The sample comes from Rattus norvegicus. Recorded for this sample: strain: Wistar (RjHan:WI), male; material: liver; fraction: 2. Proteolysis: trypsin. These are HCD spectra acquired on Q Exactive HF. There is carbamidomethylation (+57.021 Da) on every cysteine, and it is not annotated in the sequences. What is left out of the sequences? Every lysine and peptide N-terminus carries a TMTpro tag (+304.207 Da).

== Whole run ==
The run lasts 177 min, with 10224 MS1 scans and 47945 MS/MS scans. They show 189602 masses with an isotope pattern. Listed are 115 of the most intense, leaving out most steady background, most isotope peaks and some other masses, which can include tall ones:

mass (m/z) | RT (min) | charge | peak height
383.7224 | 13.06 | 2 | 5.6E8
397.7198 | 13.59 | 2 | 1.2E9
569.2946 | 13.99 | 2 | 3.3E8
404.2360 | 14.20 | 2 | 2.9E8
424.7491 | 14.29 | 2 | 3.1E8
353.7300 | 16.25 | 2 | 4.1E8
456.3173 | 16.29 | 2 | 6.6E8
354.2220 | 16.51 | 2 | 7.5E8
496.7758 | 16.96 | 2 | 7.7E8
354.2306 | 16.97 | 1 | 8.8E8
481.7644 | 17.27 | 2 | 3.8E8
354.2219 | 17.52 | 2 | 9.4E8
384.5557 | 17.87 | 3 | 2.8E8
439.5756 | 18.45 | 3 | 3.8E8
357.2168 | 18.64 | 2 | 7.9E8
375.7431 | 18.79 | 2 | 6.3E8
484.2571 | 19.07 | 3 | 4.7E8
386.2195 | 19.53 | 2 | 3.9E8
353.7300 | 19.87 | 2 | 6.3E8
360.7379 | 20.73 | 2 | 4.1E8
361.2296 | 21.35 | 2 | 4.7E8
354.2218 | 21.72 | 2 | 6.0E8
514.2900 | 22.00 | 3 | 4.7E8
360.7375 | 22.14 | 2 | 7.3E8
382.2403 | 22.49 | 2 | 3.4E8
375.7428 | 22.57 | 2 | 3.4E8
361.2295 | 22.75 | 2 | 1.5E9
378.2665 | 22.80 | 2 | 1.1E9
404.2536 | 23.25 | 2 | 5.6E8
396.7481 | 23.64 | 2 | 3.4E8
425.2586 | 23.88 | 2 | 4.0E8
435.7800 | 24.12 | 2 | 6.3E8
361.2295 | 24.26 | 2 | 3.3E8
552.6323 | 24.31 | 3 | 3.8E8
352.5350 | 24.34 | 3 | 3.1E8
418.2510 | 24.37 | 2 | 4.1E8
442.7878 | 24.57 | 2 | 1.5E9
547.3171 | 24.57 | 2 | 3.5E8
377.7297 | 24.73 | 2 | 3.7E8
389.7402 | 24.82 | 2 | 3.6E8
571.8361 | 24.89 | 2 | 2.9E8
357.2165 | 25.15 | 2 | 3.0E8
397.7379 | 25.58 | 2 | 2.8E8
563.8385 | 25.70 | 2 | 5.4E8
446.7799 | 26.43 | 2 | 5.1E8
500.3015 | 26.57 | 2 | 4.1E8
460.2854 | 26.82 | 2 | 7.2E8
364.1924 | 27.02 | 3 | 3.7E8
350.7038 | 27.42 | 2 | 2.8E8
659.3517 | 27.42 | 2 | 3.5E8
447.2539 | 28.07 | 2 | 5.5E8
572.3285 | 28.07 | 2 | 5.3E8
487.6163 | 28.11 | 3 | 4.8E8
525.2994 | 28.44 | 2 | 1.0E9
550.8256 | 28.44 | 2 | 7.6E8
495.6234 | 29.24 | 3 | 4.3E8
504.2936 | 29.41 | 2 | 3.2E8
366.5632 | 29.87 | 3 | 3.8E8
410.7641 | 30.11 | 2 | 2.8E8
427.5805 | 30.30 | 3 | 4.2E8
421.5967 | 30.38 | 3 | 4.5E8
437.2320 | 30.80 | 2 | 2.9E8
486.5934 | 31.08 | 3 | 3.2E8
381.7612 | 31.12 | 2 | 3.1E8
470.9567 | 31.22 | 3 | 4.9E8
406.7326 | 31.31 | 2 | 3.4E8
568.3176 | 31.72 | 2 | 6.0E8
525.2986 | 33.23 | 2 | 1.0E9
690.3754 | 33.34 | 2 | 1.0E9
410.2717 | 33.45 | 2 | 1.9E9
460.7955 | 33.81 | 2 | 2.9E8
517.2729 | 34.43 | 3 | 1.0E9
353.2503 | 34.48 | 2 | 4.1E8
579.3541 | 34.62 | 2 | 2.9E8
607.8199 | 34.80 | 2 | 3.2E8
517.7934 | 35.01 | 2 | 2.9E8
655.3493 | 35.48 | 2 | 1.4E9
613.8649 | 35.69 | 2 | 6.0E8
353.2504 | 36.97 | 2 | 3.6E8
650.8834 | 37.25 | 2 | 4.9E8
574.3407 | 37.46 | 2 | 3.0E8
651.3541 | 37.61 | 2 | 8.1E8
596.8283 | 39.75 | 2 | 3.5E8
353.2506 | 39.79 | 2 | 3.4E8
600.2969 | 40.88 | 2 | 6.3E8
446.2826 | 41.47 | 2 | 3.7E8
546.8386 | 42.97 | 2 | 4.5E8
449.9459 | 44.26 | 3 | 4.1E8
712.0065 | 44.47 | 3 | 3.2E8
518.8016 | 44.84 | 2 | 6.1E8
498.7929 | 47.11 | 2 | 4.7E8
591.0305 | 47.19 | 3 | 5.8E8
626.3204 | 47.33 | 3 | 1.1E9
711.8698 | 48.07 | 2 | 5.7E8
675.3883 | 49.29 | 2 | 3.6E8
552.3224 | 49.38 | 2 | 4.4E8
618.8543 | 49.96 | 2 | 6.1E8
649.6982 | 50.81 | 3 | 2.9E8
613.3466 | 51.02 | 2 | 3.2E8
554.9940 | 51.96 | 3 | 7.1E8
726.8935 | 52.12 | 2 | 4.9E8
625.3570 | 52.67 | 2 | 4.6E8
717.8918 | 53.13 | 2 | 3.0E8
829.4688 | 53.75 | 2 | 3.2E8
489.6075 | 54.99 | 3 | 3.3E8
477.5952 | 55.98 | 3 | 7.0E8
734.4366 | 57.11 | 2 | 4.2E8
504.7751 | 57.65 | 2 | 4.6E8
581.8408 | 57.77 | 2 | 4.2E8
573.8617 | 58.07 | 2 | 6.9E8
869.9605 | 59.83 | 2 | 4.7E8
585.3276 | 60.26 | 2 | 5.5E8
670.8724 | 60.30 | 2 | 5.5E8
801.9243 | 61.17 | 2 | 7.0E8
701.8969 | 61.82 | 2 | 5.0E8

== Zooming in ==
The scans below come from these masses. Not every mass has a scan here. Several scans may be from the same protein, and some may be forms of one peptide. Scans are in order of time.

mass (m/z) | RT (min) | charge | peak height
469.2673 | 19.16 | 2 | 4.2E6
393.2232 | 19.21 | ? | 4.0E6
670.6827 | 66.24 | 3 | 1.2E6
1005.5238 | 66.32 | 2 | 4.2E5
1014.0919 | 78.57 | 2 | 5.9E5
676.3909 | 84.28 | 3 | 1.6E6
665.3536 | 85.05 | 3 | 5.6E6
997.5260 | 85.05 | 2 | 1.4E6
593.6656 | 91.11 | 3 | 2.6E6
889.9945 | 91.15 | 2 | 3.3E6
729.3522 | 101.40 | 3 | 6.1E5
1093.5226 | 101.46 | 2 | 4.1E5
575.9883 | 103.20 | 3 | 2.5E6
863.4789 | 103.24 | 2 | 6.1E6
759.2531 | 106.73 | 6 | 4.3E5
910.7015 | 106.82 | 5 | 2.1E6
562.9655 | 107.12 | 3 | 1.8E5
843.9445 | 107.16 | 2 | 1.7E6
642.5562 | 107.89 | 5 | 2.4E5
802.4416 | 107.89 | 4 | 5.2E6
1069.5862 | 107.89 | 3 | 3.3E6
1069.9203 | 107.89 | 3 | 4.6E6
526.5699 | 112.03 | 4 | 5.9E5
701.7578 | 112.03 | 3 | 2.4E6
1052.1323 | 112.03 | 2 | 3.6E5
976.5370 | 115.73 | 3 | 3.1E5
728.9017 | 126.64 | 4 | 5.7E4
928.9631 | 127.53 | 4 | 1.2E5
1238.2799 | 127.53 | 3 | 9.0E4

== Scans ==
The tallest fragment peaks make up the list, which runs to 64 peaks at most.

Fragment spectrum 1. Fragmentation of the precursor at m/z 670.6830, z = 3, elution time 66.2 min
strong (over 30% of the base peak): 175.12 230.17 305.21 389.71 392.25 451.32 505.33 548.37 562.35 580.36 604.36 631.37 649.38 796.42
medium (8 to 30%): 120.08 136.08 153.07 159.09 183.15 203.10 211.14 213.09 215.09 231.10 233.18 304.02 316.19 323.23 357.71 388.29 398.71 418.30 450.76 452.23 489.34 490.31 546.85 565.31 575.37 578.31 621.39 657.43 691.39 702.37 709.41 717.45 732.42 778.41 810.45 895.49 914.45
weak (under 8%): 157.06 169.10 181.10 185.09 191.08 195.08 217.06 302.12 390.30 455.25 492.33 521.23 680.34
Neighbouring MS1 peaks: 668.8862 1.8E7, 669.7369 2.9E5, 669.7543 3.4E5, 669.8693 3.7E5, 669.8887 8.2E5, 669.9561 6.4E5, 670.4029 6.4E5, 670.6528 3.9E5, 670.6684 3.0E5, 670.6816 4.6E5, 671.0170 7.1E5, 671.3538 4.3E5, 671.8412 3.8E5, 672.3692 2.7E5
Call: SLGSM(ox)VSSMTEEK - 99%
Protein: UDP-glucuronosyltransferase 2B17 (Ugt2b17, P08542) (or a close relative)
Peak identities: {"451.32": "y1", "631.37": "b4-H2O", "649.38": "b4", "562.35": "b3", "796.42": "b5", "580.36": "y2", "305.21": "whole tag", "392.25": "b1", "505.33": "b2", "810.45": "y4", "732.42": "b5-CH4SO", "709.41": "y3", "231.10": "int(TE)", "203.10": "int(TE-CO)", "621.39": "a4", "213.09": "int(TE-H2O)", "895.49": "b6", "778.41": "b5-H2O", "691.39": "y3-H2O"}

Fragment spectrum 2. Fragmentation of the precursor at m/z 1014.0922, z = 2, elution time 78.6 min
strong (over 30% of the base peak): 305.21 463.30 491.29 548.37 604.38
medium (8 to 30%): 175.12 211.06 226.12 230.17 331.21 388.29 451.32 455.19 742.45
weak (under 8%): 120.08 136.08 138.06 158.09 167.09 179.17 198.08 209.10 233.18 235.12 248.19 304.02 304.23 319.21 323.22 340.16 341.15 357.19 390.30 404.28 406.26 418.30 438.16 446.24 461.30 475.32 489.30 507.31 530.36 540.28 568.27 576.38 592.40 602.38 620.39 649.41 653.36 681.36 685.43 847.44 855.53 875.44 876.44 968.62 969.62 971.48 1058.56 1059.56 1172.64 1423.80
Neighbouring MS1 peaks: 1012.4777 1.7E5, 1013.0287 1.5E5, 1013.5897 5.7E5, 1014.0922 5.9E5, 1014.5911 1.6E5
Call: WIPQNDLLGHPK picked at isotope +1 - 30% or WLPQNDLLGHPK picked at isotope +1 - 30% or WLPQNDILGHPK picked at isotope +1 - 30%
Mass alone cannot separate the I and L versions.
Protein: UDP-glucuronosyltransferase 2B17 (Ugt2b17, P08542) (or a close relative)
Peak identities, taking the likeliest candidate: {"548.37": "y2", "491.29": "b1", "463.30": "a1", "604.38": "b2", "305.21": "whole tag", "451.32": "y1", "455.19": "int(PQND)", "226.12": "int(PQ)", "742.45": "y4", "576.38": "a2", "1059.56": "b6+i", "568.27": "int(PQNDL)", "340.16": "int(PQN)", "685.43": "y3", "1058.56": "b6", "681.36": "int(PQNDLL)", "855.53": "y5", "969.62": "y6+i", "235.12": "int(HP)", "968.62": "y6", "530.36": "y2-H2O"}

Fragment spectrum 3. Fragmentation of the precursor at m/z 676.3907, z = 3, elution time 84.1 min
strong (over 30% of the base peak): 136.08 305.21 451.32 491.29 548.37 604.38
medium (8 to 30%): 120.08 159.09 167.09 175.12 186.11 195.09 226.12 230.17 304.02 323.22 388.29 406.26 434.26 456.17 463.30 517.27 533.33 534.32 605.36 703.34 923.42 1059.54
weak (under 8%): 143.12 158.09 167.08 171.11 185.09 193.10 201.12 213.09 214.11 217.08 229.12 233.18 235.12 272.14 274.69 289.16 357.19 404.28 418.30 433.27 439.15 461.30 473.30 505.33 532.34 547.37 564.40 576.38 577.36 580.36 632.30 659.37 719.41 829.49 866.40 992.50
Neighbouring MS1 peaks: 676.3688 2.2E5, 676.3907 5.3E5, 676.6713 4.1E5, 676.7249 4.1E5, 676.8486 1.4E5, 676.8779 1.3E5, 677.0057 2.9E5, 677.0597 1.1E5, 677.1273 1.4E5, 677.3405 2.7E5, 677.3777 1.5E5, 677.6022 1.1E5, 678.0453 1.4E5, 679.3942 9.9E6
Call: WIPQN(deam)DLLGHPK - 30% or WLPQN(deam)DLLGHPK - 30% or WLPQN(deam)DILGHPK - 30%
Mass alone cannot separate the I and L versions.
Protein: UDP-glucuronosyltransferase 2B17 (Ugt2b17, P08542) (or a close relative)
Peak identities, taking the likeliest candidate: {"548.37": "y2", "604.38": "b2", "491.29": "b1", "451.32": "y1", "305.21": "whole tag", "533.33": "y7-H2O^2", "463.30": "a1", "456.17": "int(PQN(deam)D)", "159.09": "imm(W)", "1059.54": "b6", "576.38": "a2", "274.69": "y2^2", "829.49": "b4"}

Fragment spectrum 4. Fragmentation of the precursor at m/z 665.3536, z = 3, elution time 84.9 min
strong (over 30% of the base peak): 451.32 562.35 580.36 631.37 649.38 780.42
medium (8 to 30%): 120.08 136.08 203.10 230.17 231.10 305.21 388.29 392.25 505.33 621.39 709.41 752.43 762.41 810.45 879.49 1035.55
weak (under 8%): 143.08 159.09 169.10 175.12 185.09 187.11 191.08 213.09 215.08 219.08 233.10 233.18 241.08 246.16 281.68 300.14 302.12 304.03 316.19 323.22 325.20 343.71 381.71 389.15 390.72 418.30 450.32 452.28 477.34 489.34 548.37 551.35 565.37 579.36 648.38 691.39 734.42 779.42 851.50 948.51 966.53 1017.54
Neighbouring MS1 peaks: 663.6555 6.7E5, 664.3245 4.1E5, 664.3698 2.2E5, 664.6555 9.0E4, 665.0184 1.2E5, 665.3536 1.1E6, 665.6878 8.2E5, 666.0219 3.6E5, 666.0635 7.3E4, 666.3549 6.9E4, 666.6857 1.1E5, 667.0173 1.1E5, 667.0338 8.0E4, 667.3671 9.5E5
Compared with scan 1, this peptide measures about 15.99 Da lighter. The peaks in common include scan 1's b1, b2, b3, b4, y1, y2, y3 and y4. Moved by the same mass: that scan's b5 to 780.42, b6 to 879.49.
Call: SLGSMVSSMTEEK - 99%
Protein: UDP-glucuronosyltransferase 2B17 (Ugt2b17, P08542) (or a close relative)
Peak identities: {"649.38": "b4", "780.42": "b5", "451.32": "y1", "580.36": "y2", "631.37": "b4-H2O", "562.35": "b3", "305.21": "whole tag", "392.25": "b1", "810.45": "y4", "752.43": "a5", "762.41": "b5-H2O", "505.33": "b2", "879.49": "b6", "709.41": "y3", "621.39": "a4", "1035.55": "b8-H2O", "231.10": "int(TE)", "203.10": "int(TE-CO)", "215.08": "int(MT-H2O)", "948.51": "b7-H2O", "187.11": "int(VS)", "691.39": "y3-H2O", "191.08": "int(SM-CO)", "213.09": "int(TE-H2O)", "966.53": "b7", "851.50": "a6", "169.10": "int(VS-H2O)", "219.08": "int(SM)", "233.10": "int(MT)", "477.34": "a2", "281.68": "y2-H2O^2"}

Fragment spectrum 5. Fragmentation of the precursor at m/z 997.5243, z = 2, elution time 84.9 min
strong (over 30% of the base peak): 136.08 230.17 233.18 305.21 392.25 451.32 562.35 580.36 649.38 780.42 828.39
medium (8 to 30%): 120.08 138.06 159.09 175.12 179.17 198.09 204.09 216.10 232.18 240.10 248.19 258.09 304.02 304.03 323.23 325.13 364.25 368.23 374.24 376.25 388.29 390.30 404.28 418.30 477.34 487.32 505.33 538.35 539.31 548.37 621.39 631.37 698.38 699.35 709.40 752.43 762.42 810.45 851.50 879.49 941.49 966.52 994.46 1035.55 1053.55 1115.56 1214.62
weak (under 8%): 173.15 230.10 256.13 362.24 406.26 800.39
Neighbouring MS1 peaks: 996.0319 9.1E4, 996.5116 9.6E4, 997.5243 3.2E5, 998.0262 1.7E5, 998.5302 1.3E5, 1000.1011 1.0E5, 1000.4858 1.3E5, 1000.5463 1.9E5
Same neutral mass as scan 4, in a different charge state and at about the same time. The peaks in common include scan 4's b4, b5, b6, b7, y1, y2, y3 and y4.
Call: SLGSMVSSMTEEK - 99%
Protein: UDP-glucuronosyltransferase 2B17 (Ugt2b17, P08542) (or a close relative)
Peak identities: {"451.32": "y1", "392.25": "b1", "305.21": "whole tag", "649.38": "b4", "780.42": "b5", "562.35": "b3", "580.36": "y2", "879.49": "b6", "505.33": "b2", "621.39": "a4", "810.45": "y4", "752.43": "a5", "477.34": "a2", "364.25": "a1", "762.42": "b5-H2O", "631.37": "b4-H2O", "1115.56": "y7", "1035.55": "b8-H2O", "966.52": "b7", "1053.55": "b8", "941.49": "y5", "709.40": "y3", "1214.62": "y8", "487.32": "b2-H2O", "851.50": "a6"}

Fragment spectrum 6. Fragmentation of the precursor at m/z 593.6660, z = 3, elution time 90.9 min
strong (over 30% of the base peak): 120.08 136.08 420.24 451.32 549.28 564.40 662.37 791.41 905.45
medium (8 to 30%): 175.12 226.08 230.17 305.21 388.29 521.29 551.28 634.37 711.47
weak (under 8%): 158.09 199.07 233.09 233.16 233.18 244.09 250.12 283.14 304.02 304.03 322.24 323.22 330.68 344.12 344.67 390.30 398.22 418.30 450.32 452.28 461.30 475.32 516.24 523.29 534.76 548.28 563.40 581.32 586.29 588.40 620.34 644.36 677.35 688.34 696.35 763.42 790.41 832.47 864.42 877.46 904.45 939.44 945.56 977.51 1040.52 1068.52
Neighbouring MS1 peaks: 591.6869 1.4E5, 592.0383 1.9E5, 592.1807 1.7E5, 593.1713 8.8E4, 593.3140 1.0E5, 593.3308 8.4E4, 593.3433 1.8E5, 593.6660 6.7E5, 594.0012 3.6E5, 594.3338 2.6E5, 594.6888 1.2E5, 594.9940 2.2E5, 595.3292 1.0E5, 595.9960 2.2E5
Call: DELENYFIK - 99%
Protein: UDP-glucuronosyltransferase 2B17 (Ugt2b17, P08542)
Peak identities: {"136.08": "imm(Y)", "451.32": "y1", "120.08": "imm(F)", "549.28": "b2", "564.40": "y2", "905.45": "b5", "662.37": "b3", "420.24": "b1", "791.41": "b4", "305.21": "whole tag", "711.47": "y3", "521.29": "a2", "634.37": "a3", "226.08": "int(EN-H2O)", "877.46": "a5", "763.42": "a4", "1068.52": "b6", "644.36": "b3-H2O", "244.09": "int(EN)", "1040.52": "a6"}

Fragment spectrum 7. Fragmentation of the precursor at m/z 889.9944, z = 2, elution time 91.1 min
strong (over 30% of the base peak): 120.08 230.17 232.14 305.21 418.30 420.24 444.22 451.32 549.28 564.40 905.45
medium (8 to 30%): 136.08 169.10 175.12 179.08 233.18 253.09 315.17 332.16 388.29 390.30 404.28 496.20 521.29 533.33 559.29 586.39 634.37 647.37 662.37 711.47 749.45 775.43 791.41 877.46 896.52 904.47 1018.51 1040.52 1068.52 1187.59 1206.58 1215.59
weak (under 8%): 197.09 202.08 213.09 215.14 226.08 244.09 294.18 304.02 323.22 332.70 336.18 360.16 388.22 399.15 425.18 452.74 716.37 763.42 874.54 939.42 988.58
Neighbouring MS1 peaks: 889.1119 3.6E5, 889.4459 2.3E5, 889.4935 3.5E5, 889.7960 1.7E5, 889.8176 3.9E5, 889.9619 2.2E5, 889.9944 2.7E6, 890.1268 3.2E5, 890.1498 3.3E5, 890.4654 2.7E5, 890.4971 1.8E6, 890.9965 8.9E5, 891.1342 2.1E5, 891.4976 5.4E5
Same neutral mass as scan 6, in a different charge state and at about the same time. Recurring here: that scan's b2, b3, b4, b5, b6, y1, y2 and y3.
Call: DELENYFIK - 99%
Protein: UDP-glucuronosyltransferase 2B17 (Ugt2b17, P08542)
Peak identities: {"451.32": "y1", "549.28": "b2", "420.24": "b1", "905.45": "b5", "564.40": "y2", "305.21": "whole tag", "120.08": "imm(F)", "791.41": "b4", "136.08": "imm(Y)", "1068.52": "b6", "662.37": "b3", "711.47": "y3", "1040.52": "a6", "521.29": "a2", "634.37": "a3", "1215.59": "b7", "877.46": "a5", "1187.59": "a7", "226.08": "int(EN-H2O)", "244.09": "int(EN)", "763.42": "a4", "425.18": "int(NYF)", "874.54": "y4", "988.58": "y5"}

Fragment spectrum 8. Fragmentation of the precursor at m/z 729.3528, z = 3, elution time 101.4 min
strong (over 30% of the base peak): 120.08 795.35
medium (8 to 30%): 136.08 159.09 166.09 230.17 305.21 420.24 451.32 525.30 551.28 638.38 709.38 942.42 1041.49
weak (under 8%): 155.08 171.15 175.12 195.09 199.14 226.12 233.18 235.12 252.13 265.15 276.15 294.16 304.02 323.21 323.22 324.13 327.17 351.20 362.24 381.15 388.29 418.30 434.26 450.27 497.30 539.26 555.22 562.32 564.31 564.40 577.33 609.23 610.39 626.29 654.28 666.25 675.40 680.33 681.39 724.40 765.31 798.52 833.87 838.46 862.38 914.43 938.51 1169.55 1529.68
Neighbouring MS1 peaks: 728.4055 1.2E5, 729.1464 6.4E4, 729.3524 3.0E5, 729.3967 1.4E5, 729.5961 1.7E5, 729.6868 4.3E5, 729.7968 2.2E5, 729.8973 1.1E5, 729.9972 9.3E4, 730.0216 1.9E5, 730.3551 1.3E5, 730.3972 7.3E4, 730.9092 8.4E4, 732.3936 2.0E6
Call: DMEDFVQSSGEHGVVVF - 99%
Protein: UDP-glucuronosyltransferase 2B17 (Ugt2b17, P08542)
Peak identities: {"120.08": "imm(F)", "795.35": "b4", "942.42": "b5", "166.09": "y1", "420.24": "b1", "551.28": "b2", "305.21": "whole tag", "1041.49": "b6", "195.09": "int(HG)", "265.15": "y2", "680.33": "b3", "862.38": "b13^2", "171.15": "int(VV-CO)", "914.43": "a5", "294.16": "int(HGV)", "324.13": "int(GEH)", "833.87": "b12^2", "1169.55": "b7", "199.14": "int(VV)", "1529.68": "b11", "381.15": "int(GEHG)"}

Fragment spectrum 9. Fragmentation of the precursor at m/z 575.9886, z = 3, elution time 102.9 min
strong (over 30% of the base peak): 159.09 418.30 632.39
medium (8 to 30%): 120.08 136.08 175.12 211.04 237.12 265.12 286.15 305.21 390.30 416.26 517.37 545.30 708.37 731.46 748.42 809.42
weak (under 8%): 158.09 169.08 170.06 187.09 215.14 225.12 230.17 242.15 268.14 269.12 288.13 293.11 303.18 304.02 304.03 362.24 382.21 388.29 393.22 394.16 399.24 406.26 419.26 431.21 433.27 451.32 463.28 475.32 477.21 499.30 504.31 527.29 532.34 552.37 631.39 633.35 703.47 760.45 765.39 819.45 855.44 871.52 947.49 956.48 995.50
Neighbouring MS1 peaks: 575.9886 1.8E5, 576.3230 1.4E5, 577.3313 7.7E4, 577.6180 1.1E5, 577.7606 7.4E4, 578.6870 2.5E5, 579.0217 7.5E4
Call: LVDVWTYELQR - 99%
Protein: UDP-glucuronosyltransferase 2B17 (Ugt2b17, P08542)
Peak identities: {"632.39": "b3", "159.09": "imm(W)", "418.30": "b1", "175.12": "y1", "136.08": "imm(Y)", "809.42": "y6", "708.37": "y5", "416.26": "y3", "545.30": "y4", "731.46": "b4", "237.12": "int(TY-CO)", "517.37": "b2", "305.21": "whole tag", "265.12": "int(TY)", "390.30": "a1", "286.15": "y2-NH3", "293.11": "int(YE)", "995.50": "y7", "703.47": "a4", "303.18": "y2", "158.09": "y1-NH3", "394.16": "int(TYE)", "399.24": "y3-NH3", "242.15": "int(LQ)", "527.29": "y4-H2O", "288.13": "int(WT)"}

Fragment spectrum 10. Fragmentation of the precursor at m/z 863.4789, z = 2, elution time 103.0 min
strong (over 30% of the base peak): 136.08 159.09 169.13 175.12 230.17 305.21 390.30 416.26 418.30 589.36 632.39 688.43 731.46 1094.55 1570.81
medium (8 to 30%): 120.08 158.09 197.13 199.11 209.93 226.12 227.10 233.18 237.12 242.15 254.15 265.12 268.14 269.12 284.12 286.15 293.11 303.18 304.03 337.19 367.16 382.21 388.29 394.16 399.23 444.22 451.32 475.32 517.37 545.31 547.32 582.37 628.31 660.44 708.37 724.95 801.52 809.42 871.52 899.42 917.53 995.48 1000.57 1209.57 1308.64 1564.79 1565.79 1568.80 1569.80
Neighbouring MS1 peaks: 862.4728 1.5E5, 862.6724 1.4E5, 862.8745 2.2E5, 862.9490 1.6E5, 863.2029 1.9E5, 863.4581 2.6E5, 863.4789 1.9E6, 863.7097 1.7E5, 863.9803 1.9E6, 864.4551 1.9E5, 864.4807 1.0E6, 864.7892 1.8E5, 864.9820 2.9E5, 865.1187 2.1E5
The same neutral mass as scan 9, in a different charge state and at about the same time. Shared peaks include scan 9's b3, b4, y1, y2, y3, y4, y5 and y6.
Call: LVDVWTYELQR - 99%
Protein: UDP-glucuronosyltransferase 2B17 (Ugt2b17, P08542)
Peak identities: {"418.30": "b1", "175.12": "y1", "632.39": "b3", "305.21": "whole tag", "390.30": "a1", "416.26": "y3", "731.46": "b4", "159.09": "imm(W)", "136.08": "imm(Y)", "286.15": "y2-NH3", "517.37": "b2", "158.09": "y1-NH3", "265.12": "int(TY)", "394.16": "int(TYE)", "293.11": "int(YE)", "708.37": "y5", "242.15": "int(LQ)", "237.12": "int(TY-CO)", "399.23": "y3-NH3", "303.18": "y2", "809.42": "y6", "545.31": "y4"}

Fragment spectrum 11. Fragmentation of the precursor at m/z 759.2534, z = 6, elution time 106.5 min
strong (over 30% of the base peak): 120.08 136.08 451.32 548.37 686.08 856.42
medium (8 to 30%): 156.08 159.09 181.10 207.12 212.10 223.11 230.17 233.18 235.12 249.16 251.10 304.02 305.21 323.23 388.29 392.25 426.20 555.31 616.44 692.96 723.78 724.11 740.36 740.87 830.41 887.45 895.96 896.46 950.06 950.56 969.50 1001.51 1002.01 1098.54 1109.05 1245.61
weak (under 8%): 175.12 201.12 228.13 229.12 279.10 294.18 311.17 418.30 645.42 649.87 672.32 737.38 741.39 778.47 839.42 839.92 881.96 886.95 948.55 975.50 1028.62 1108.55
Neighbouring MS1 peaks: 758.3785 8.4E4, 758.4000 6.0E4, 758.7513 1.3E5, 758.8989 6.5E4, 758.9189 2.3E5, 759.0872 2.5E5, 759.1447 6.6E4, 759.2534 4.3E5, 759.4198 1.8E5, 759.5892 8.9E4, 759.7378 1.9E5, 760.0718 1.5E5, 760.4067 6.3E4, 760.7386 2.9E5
Call: SYWDLEFPHPTLPNVDYIGGLQCRPPKPLPK picked at isotope +3 - 98%
Protein: UDP-glucuronosyltransferase 2B17 (Ugt2b17, P08542)
Peak identities: {"136.08": "imm(Y)", "856.42": "b4", "451.32": "y1", "548.37": "y2", "120.08": "imm(F)", "686.08": "y13^3", "159.09": "imm(W)", "235.12": "int(PH)", "212.10": "int(PN)", "1098.54": "b6", "305.21": "whole tag", "555.31": "b2", "426.20": "int(PNVD)", "392.25": "b1", "1245.61": "b7", "207.12": "int(PH-CO)", "1109.05": "b16^2+i", "896.46": "b12^2+i", "251.10": "int(DY-CO)", "724.11": "y14^3+i", "1002.01": "b14^2+i", "830.41": "b11-H2O^2", "887.45": "b12-H2O^2+i", "740.87": "b9^2+i", "895.96": "b12^2", "740.36": "b9^2", "723.78": "y14^3", "1001.51": "b14^2", "969.50": "b5", "692.96": "y7^2", "1108.55": "b16^2", "839.92": "b11^2+i", "741.39": "b3", "201.12": "int(DL-CO)", "228.13": "int(IGG)", "229.12": "int(DL)", "1028.62": "y13^2", "311.17": "int(PNV)", "839.42": "b11^2", "886.95": "b12-H2O^2", "279.10": "int(DY)"}

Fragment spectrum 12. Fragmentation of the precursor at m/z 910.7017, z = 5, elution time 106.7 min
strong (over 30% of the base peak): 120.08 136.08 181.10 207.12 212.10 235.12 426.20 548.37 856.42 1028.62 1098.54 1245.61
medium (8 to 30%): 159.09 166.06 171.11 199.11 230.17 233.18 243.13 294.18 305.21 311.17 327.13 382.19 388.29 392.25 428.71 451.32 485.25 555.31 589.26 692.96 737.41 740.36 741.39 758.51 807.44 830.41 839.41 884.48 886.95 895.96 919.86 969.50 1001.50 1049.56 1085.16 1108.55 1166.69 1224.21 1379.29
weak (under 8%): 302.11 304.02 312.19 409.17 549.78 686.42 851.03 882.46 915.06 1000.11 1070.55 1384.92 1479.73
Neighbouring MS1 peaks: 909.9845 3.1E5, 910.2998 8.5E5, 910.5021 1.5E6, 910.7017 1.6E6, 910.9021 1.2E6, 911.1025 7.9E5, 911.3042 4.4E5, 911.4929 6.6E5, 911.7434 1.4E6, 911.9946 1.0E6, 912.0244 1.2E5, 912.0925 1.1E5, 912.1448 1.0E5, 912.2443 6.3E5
Call: SYWDLEFPHPTLPNVDYIGGLQCRPPKPLPK picked at isotope +2 - 99%
Protein: UDP-glucuronosyltransferase 2B17 (Ugt2b17, P08542)
Peak identities: {"856.42": "b4", "235.12": "int(PH)", "1098.54": "b6", "548.37": "y2", "120.08": "imm(F)", "136.08": "imm(Y)", "207.12": "int(PH-CO)", "1245.61": "b7", "1028.62": "y13^2", "426.20": "int(PNVD)", "212.10": "int(PN)", "181.10": "int(PT-H2O)", "969.50": "b5", "451.32": "y1", "555.31": "b2", "199.11": "int(PT)", "392.25": "b1", "305.21": "whole tag", "758.51": "y4", "311.17": "int(PNV)", "895.96": "b12^2", "1085.16": "y14^2", "294.18": "int(PTL-H2O)", "741.39": "b3", "740.36": "b9^2", "1108.55": "b16^2", "919.86": "y19^3", "589.26": "int(PNVDY)", "830.41": "b11-H2O^2", "692.96": "y7^2", "886.95": "b12-H2O^2", "171.11": "int(IG)", "1224.21": "y16^2", "1166.69": "y15^2", "159.09": "imm(W)", "243.13": "int(LE)", "1001.50": "b14^2", "839.41": "b11^2", "1379.29": "y19^2", "382.19": "int(FPH)", "1000.11": "y12^2", "1070.55": "a6", "1384.92": "y7", "312.19": "int(PTL)", "302.11": "int(WD)", "915.06": "y10^2", "1479.73": "b9", "851.03": "y9^2"}

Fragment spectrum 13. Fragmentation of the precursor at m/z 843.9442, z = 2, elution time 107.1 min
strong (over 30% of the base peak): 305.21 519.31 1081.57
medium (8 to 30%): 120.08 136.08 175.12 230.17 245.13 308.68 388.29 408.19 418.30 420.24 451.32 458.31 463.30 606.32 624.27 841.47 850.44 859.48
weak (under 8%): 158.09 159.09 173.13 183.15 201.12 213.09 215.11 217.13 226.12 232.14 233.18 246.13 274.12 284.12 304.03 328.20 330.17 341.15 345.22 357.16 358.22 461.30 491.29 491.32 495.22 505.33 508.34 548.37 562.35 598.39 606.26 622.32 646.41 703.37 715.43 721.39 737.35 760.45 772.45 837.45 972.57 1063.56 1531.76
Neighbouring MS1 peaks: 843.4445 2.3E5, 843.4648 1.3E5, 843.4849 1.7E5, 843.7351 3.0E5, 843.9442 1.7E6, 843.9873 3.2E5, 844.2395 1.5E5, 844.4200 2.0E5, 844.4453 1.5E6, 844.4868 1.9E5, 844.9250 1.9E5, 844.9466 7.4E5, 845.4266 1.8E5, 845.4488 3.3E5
Call: WDPFYSEILGR - 99%
Protein: UDP-glucuronosyltransferase 2B17 (Ugt2b17, P08542)
Peak identities: {"1081.57": "y9", "305.21": "whole tag", "606.32": "b2", "120.08": "imm(F)", "175.12": "y1", "136.08": "imm(Y)", "458.31": "y4", "624.27": "int(PFYSE)", "850.44": "b4", "463.30": "a1", "408.19": "int(PFY)", "491.29": "b1", "330.17": "int(SEI)", "737.35": "int(PFYSEI)", "158.09": "y1-NH3", "495.22": "int(PFYS)", "232.14": "y2", "345.22": "y3", "1063.56": "y9-H2O", "159.09": "imm(W)", "703.37": "b3", "215.11": "y2-NH3", "837.45": "y7", "328.20": "y3-NH3"}

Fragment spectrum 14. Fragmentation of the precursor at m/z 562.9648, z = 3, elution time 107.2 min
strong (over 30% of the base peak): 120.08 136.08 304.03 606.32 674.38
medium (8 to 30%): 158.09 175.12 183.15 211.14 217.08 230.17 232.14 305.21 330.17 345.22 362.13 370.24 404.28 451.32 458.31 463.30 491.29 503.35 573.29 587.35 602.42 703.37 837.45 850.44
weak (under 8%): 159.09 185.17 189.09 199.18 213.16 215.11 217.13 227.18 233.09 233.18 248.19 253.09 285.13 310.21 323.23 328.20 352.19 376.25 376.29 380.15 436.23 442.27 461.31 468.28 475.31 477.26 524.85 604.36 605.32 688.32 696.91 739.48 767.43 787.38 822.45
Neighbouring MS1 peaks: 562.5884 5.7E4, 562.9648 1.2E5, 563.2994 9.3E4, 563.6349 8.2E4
Same neutral mass as scan 13, at another charge and at about the same time. Recurring here: scan 13's b2, b3, b4, y1, y2, y3, y4 and y7.
Call: WDPFYSEILGR - 99%
Protein: UDP-glucuronosyltransferase 2B17 (Ugt2b17, P08542)
Peak identities: {"606.32": "b2", "136.08": "imm(Y)", "120.08": "imm(F)", "674.38": "y6", "175.12": "y1", "837.45": "y7", "305.21": "whole tag", "345.22": "y3", "458.31": "y4", "703.37": "b3", "158.09": "y1-NH3", "491.29": "b1", "330.17": "int(SEI)", "463.30": "a1", "232.14": "y2", "217.08": "int(SE)", "587.35": "y5", "850.44": "b4", "362.13": "int(YSE-H2O)", "380.15": "int(YSE)", "328.20": "y3-NH3", "215.11": "y2-NH3", "822.45": "a4", "227.18": "int(IL)", "189.09": "int(SE-CO)", "199.18": "int(IL-CO)", "159.09": "imm(W)"}

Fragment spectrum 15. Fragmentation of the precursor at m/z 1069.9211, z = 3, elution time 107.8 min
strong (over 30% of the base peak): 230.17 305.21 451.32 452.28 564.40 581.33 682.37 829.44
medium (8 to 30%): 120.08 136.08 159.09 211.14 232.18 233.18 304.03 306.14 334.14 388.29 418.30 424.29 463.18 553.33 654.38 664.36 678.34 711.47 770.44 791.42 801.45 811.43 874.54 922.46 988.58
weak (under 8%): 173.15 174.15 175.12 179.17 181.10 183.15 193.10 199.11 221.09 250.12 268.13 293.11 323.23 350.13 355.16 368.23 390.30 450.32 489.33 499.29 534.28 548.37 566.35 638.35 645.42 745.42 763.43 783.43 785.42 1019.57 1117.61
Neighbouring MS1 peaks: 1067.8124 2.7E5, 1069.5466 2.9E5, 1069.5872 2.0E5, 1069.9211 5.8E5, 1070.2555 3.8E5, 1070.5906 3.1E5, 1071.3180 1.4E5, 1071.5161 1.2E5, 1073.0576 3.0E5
Call: FETFPTSVSKDELENYFIK picked at isotope +1 - 99%
Protein: UDP-glucuronosyltransferase 2B17 (Ugt2b17, P08542)
Peak identities: {"451.32": "y1", "305.21": "whole tag", "682.37": "b3", "581.33": "b2", "452.28": "b1", "829.44": "b4", "564.40": "y2", "136.08": "imm(Y)", "424.29": "a1", "711.47": "y3", "120.08": "imm(F)", "801.45": "a4", "811.43": "b4-H2O", "553.33": "a2", "664.36": "b3-H2O", "988.58": "y5", "874.54": "y4", "654.38": "a3", "181.10": "int(PT-H2O)", "199.11": "int(PT)", "1117.61": "y6"}

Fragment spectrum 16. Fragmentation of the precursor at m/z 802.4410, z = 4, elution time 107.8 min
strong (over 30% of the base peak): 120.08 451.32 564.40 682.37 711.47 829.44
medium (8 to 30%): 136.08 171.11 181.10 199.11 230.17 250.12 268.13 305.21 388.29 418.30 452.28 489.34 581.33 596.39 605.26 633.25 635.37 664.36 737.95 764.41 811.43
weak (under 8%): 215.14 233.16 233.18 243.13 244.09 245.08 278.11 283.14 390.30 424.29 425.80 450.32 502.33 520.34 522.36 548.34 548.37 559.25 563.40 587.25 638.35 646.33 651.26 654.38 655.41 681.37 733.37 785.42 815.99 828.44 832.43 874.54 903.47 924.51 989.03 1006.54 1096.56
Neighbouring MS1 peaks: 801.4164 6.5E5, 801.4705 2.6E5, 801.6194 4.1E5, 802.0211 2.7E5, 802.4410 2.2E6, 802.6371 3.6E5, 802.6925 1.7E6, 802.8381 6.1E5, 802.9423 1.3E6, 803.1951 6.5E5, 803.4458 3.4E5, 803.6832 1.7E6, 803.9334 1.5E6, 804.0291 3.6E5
Relative to scan 6, this peptide measures about 1427.76 Da heavier. Shared peaks include scan 6's y1, y2 and y3.
Call: FETFPTSVSKDELENYFIK - 99%
Protein: UDP-glucuronosyltransferase 2B17 (Ugt2b17, P08542)
Peak identities: {"451.32": "y1", "120.08": "imm(F)", "829.44": "b4", "564.40": "y2", "682.37": "b3", "711.47": "y3", "581.33": "b2", "136.08": "imm(Y)", "250.12": "int(NY-CO)", "664.36": "b3-H2O", "305.21": "whole tag", "452.28": "b1", "811.43": "b4-H2O", "181.10": "int(PT-H2O)", "764.41": "int(SKDE)", "635.37": "int(SKD)", "171.11": "int(PT-CO)", "199.11": "int(PT)", "654.38": "a3", "502.33": "int(SK-H2O)", "874.54": "y4", "245.08": "int(DE)", "924.51": "b11^2", "1096.56": "b7-H2O", "989.03": "b12^2", "424.29": "a1", "278.11": "int(NY)", "244.09": "int(EN)", "243.13": "int(EL)", "520.34": "int(SK)", "548.34": "int(KD)", "215.14": "int(EL-CO)"}

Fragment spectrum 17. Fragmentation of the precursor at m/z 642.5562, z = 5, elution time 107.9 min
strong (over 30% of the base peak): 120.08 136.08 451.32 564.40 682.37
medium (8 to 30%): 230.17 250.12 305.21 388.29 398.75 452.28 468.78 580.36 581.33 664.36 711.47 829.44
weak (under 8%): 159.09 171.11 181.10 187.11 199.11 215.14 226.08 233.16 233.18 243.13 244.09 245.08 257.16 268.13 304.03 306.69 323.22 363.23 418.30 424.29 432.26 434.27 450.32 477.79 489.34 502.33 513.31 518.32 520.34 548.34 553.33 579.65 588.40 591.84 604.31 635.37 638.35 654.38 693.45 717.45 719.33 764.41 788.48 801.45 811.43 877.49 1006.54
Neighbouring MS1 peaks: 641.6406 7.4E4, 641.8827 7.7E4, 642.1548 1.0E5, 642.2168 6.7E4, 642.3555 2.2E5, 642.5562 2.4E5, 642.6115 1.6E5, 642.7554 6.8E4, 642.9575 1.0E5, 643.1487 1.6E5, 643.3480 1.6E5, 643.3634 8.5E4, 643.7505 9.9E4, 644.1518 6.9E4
Call: FETFPTSVSKDELENYFIK picked at isotope +2 - 90%
Protein: UDP-glucuronosyltransferase 2B17 (Ugt2b17, P08542)
Peak identities: {"120.08": "imm(F)", "451.32": "y1", "136.08": "imm(Y)", "564.40": "y2", "682.37": "b3", "829.44": "b4", "664.36": "b3-H2O", "581.33": "b2", "452.28": "b1", "305.21": "whole tag", "711.47": "y3", "801.45": "a4", "635.37": "int(SKD)", "764.41": "int(SKDE)", "811.43": "b4-H2O", "171.11": "int(PT-CO)", "199.11": "int(PT)", "181.10": "int(PT-H2O)", "424.29": "a1", "245.08": "int(DE)", "654.38": "a3", "226.08": "int(EN-H2O)", "244.09": "int(EN)", "243.13": "int(EL)", "215.14": "int(EL-CO)", "502.33": "int(SK-H2O)", "187.11": "int(SV)", "520.34": "int(SK)", "548.34": "int(KD)", "553.33": "a2"}

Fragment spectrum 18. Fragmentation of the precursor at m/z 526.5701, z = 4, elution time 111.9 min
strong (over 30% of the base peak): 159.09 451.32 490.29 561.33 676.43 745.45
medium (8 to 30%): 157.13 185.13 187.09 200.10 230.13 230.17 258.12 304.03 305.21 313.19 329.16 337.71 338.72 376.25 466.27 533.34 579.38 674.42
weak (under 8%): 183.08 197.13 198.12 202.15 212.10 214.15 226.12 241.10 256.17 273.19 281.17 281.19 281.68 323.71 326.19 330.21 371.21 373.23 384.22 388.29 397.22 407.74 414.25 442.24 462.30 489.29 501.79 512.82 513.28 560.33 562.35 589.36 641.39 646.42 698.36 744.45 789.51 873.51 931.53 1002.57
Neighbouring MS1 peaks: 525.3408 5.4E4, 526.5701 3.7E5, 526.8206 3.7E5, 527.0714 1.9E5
Call: ANAIAWALAQIPQK - 99%
Protein: UDP-glucuronosyltransferase 2B17 (Ugt2b17, P08542) (or a close relative)
Peak identities: {"561.33": "b3", "159.09": "imm(W)", "745.45": "b5", "676.43": "y3", "490.29": "b2", "451.32": "y1", "674.42": "b4", "258.12": "int(AW)", "338.72": "y3^2", "533.34": "a3", "579.38": "y2", "200.10": "int(AQ)", "185.13": "int(AI)", "376.25": "b1", "329.16": "int(AWA)", "305.21": "whole tag", "313.19": "int(LAQ)", "230.13": "int(AW-CO)", "157.13": "int(AI-CO)", "330.21": "y3-NH3^2", "562.35": "y2-NH3", "371.21": "int(IAW)", "384.22": "int(ALAQ)", "226.12": "int(PQ)", "646.42": "a4", "442.24": "int(AIAW)", "462.30": "a2", "198.12": "int(PQ-CO)", "1002.57": "b7", "256.17": "int(AIA)", "281.68": "y2-NH3^2", "931.53": "b6", "789.51": "y4"}

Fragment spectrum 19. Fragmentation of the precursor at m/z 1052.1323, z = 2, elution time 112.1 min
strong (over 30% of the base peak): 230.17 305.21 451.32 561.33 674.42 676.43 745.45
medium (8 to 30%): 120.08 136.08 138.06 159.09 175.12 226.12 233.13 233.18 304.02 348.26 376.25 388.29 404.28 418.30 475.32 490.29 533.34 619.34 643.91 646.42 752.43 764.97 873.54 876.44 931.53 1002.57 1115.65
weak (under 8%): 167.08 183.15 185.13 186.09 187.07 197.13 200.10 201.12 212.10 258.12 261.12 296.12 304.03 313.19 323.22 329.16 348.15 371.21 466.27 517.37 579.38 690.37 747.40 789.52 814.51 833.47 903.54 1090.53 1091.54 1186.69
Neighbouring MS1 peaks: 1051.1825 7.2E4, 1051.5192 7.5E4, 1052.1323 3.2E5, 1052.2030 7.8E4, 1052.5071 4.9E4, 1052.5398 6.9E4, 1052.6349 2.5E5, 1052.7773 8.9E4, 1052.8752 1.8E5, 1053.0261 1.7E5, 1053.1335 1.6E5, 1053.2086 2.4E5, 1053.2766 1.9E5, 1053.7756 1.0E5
Same neutral mass as scan 18, in a different charge state and at about the same time. Shared peaks include scan 18's b4, b5, b6, b7, y1, y2, y3 and y4.
Call: ANAIAWALAQIPQK - 99%
Protein: UDP-glucuronosyltransferase 2B17 (Ugt2b17, P08542) (or a close relative)
Peak identities: {"676.43": "y3", "561.33": "b3", "745.45": "b5", "451.32": "y1", "674.42": "b4", "305.21": "whole tag", "490.29": "b2", "1002.57": "b7", "376.25": "b1", "931.53": "b6", "159.09": "imm(W)", "533.34": "a3", "348.26": "a1", "226.12": "int(PQ)", "1115.65": "b8", "185.13": "int(AI)", "789.52": "y4", "903.54": "a6", "579.38": "y2", "258.12": "int(AW)", "313.19": "int(LAQ)", "329.16": "int(AWA)", "1186.69": "b9", "371.21": "int(IAW)", "186.09": "int(NA)", "200.10": "int(AQ)"}

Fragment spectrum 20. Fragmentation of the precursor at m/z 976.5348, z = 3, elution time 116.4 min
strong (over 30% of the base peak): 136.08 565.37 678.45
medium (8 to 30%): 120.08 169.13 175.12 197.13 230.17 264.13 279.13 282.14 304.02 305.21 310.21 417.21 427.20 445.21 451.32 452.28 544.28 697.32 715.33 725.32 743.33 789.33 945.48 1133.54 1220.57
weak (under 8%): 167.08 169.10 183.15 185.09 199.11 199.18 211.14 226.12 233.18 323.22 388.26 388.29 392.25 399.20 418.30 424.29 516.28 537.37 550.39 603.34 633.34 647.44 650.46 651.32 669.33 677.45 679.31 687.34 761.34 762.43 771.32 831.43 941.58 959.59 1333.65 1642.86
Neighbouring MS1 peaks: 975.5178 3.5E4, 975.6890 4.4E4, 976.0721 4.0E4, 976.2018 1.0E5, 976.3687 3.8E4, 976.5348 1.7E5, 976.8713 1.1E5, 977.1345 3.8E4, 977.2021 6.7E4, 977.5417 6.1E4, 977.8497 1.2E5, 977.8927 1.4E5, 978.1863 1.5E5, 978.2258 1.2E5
Call: FILPPSYVPVILSGM(ox)GGPMTFIDR - 30% or FILPPSYVPVILSGMGGPM(ox)TFIDR - 15%
Too few site-determining ions to place the modification firmly.
Protein: UDP-glucuronosyltransferase 2B17 (Ugt2b17, P08542), if the peptide is right
Peak identities, taking the likeliest candidate: {"678.45": "b3", "565.37": "b2", "136.08": "imm(Y)", "452.28": "b1", "264.13": "int(PPS-H2O)", "175.12": "y1", "120.08": "imm(F)", "305.21": "whole tag", "282.14": "int(PPS)", "310.21": "int(PVI)", "1220.57": "y12-CH4SO", "445.21": "int(PPSY)", "544.28": "int(PPSYV)", "1133.54": "y11-CH4SO", "424.29": "a1", "941.58": "b6-H2O", "1642.86": "y16-CH4SO", "1333.65": "y13-CH4SO", "650.46": "a3", "537.37": "a2", "959.59": "b6", "633.34": "y5-H2O"}

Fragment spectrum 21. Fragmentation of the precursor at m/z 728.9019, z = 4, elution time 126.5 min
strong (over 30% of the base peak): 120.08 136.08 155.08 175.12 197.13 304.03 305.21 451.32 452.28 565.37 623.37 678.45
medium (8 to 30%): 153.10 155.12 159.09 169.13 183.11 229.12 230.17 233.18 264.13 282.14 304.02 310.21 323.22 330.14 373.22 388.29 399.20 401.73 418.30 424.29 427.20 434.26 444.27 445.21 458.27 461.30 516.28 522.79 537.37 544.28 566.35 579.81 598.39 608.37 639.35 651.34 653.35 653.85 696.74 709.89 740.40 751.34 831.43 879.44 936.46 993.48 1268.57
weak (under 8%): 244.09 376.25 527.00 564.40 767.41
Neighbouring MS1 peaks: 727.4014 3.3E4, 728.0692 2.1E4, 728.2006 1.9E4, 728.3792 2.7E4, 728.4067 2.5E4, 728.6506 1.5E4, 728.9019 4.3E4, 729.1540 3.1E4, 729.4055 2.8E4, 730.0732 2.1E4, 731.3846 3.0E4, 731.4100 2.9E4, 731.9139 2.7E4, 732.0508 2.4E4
Call: FILPPSYVPVILSGMGGPMTFIDR picked at isotope +1 - 90%
Protein: UDP-glucuronosyltransferase 2B17 (Ugt2b17, P08542)
Peak identities: {"678.45": "b3", "565.37": "b2", "120.08": "imm(F)", "136.08": "imm(Y)", "452.28": "b1", "175.12": "y1", "305.21": "whole tag", "544.28": "int(PPSYV)", "993.48": "y9", "651.34": "y5", "264.13": "int(PPS-H2O)", "310.21": "int(PVI)", "537.37": "a2", "936.46": "y8", "445.21": "int(PPSY)", "282.14": "int(PPS)", "879.44": "y7", "1268.57": "y12", "424.29": "a1", "330.14": "int(PMT)"}

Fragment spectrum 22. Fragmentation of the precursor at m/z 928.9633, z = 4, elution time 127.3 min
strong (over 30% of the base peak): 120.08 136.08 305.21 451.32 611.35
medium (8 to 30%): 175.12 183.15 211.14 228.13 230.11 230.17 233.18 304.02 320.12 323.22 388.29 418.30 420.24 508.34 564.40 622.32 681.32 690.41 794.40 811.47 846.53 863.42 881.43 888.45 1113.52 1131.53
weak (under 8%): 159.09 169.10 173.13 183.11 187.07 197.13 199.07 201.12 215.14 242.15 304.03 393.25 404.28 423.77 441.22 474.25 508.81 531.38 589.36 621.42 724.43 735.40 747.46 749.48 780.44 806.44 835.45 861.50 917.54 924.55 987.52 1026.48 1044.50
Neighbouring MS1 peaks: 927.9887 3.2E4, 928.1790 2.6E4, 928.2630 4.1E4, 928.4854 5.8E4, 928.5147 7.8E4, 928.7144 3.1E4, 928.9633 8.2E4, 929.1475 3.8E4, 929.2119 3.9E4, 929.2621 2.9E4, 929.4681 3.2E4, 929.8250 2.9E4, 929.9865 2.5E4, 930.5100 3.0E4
Call: DTCLSYSPLLQNMIDGFSDYYLSLCK picked at isotope +1 - 90%
Protein: UDP-glucuronosyltransferase 2B17 (Ugt2b17, P08542)
Peak identities: {"451.32": "y1", "136.08": "imm(Y)", "611.35": "y2", "120.08": "imm(F)", "305.21": "whole tag", "794.40": "b4", "811.47": "y4", "211.14": "int(PL)", "1131.53": "b7", "183.15": "int(PL-CO)", "863.42": "b5-H2O", "881.43": "b5", "681.32": "b3", "420.24": "b1", "320.12": "int(DGF)", "1113.52": "b7-H2O", "724.43": "y3", "242.15": "int(LQ)", "173.13": "int(LS-CO)", "1044.50": "b6", "183.11": "int(LS-H2O)", "1026.48": "b6-H2O", "201.12": "int(LS)", "924.55": "y5"}

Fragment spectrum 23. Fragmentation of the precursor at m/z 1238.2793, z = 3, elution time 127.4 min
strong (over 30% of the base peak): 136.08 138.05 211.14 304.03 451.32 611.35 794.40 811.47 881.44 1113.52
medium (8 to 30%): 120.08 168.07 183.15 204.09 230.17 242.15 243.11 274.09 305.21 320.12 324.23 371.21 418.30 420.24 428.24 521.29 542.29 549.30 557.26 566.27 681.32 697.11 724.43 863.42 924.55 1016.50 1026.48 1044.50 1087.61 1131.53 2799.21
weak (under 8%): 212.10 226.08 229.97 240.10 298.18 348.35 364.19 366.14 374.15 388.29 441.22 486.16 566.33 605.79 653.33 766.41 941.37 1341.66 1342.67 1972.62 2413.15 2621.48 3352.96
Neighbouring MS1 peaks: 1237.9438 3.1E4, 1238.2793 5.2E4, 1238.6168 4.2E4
Call: DTCLSYSPLLQNMIDGFSDYYLSLCK picked at isotope +1 - 95%
Protein: UDP-glucuronosyltransferase 2B17 (Ugt2b17, P08542)
Peak identities: {"611.35": "y2", "451.32": "y1", "811.47": "y4", "136.08": "imm(Y)", "881.44": "b5", "211.14": "int(PL)", "1113.52": "b7-H2O", "794.40": "b4", "681.32": "b3", "183.15": "int(PL-CO)", "305.21": "whole tag", "863.42": "b5-H2O", "420.24": "b1", "1131.53": "b7", "1026.48": "b6-H2O", "1044.50": "b6", "724.43": "y3", "243.11": "int(QN)", "320.12": "int(DGF)", "924.55": "y5", "242.15": "int(LQ)", "120.08": "imm(F)", "1016.50": "a6", "521.29": "b2", "1087.61": "y6", "324.23": "int(PLL)", "374.15": "int(QNM)", "766.41": "a4", "1342.67": "b9+i", "566.33": "int(PLLQN)", "298.18": "int(SPL)", "653.33": "a3", "364.19": "int(LSY)", "1341.66": "b9"}

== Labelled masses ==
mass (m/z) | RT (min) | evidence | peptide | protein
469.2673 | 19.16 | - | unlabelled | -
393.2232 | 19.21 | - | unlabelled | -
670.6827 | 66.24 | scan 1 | SLGSM(ox)VSSMTEEK | Ugt2b17 (or a close relative)
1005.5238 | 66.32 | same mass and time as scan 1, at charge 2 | SLGSM(ox)VSSMTEEK | Ugt2b17 (or a close relative)
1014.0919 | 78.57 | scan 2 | WIPQNDLLGHPK picked at isotope +1 (I or L uncertain) | Ugt2b17 (or a close relative)
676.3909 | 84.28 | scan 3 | WIPQN(deam)DLLGHPK (I or L uncertain) | Ugt2b17 (or a close relative)
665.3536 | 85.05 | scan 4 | SLGSMVSSMTEEK | Ugt2b17 (or a close relative)
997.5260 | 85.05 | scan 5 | SLGSMVSSMTEEK | Ugt2b17 (or a close relative)
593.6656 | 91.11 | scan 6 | DELENYFIK | Ugt2b17
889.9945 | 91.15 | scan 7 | DELENYFIK | Ugt2b17
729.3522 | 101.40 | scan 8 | DMEDFVQSSGEHGVVVF | Ugt2b17
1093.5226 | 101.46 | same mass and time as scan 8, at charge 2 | DMEDFVQSSGEHGVVVF | Ugt2b17
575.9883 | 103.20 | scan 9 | LVDVWTYELQR | Ugt2b17
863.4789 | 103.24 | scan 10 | LVDVWTYELQR | Ugt2b17
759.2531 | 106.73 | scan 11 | SYWDLEFPHPTLPNVDYIGGLQCRPPKPLPK picked at isotope +3 | Ugt2b17
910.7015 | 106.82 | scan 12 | SYWDLEFPHPTLPNVDYIGGLQCRPPKPLPK picked at isotope +2 | Ugt2b17
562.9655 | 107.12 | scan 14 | WDPFYSEILGR | Ugt2b17
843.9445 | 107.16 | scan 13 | WDPFYSEILGR | Ugt2b17
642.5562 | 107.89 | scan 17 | FETFPTSVSKDELENYFIK picked at isotope +2 | Ugt2b17
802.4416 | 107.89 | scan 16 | FETFPTSVSKDELENYFIK | Ugt2b17
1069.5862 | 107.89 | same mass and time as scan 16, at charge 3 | FETFPTSVSKDELENYFIK | Ugt2b17
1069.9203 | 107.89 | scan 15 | FETFPTSVSKDELENYFIK picked at isotope +1 | Ugt2b17
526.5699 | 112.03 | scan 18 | ANAIAWALAQIPQK | Ugt2b17 (or a close relative)
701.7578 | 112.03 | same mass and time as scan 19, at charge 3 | ANAIAWALAQIPQK | Ugt2b17 (or a close relative)
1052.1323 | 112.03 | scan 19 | ANAIAWALAQIPQK | Ugt2b17 (or a close relative)
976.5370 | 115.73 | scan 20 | FILPPSYVPVILSGM(ox)GGPMTFIDR (only a guess) | Ugt2b17, if the peptide is right
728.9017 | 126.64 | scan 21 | FILPPSYVPVILSGMGGPMTFIDR picked at isotope +1 | Ugt2b17
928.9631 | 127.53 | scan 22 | DTCLSYSPLLQNMIDGFSDYYLSLCK picked at isotope +1 | Ugt2b17
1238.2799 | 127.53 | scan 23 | DTCLSYSPLLQNMIDGFSDYYLSLCK picked at isotope +1 | Ugt2b17

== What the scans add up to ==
- Scans 1, 2, 3, 4, 5, 6, 7, 8, 9, 10, 11, 12, 13, 14, 15, 16, 17, 18, 19, 21, 22 and 23: 11 peptides of UDP-glucuronosyltransferase 2B17 (Ugt2b17, P08542). These scans cover residues 74-129, 188-211, 233-243, 261-335 and 357-368 of its 530 residues. 3 of the peptides could also come from a close relative. Scan 20 may belong here too.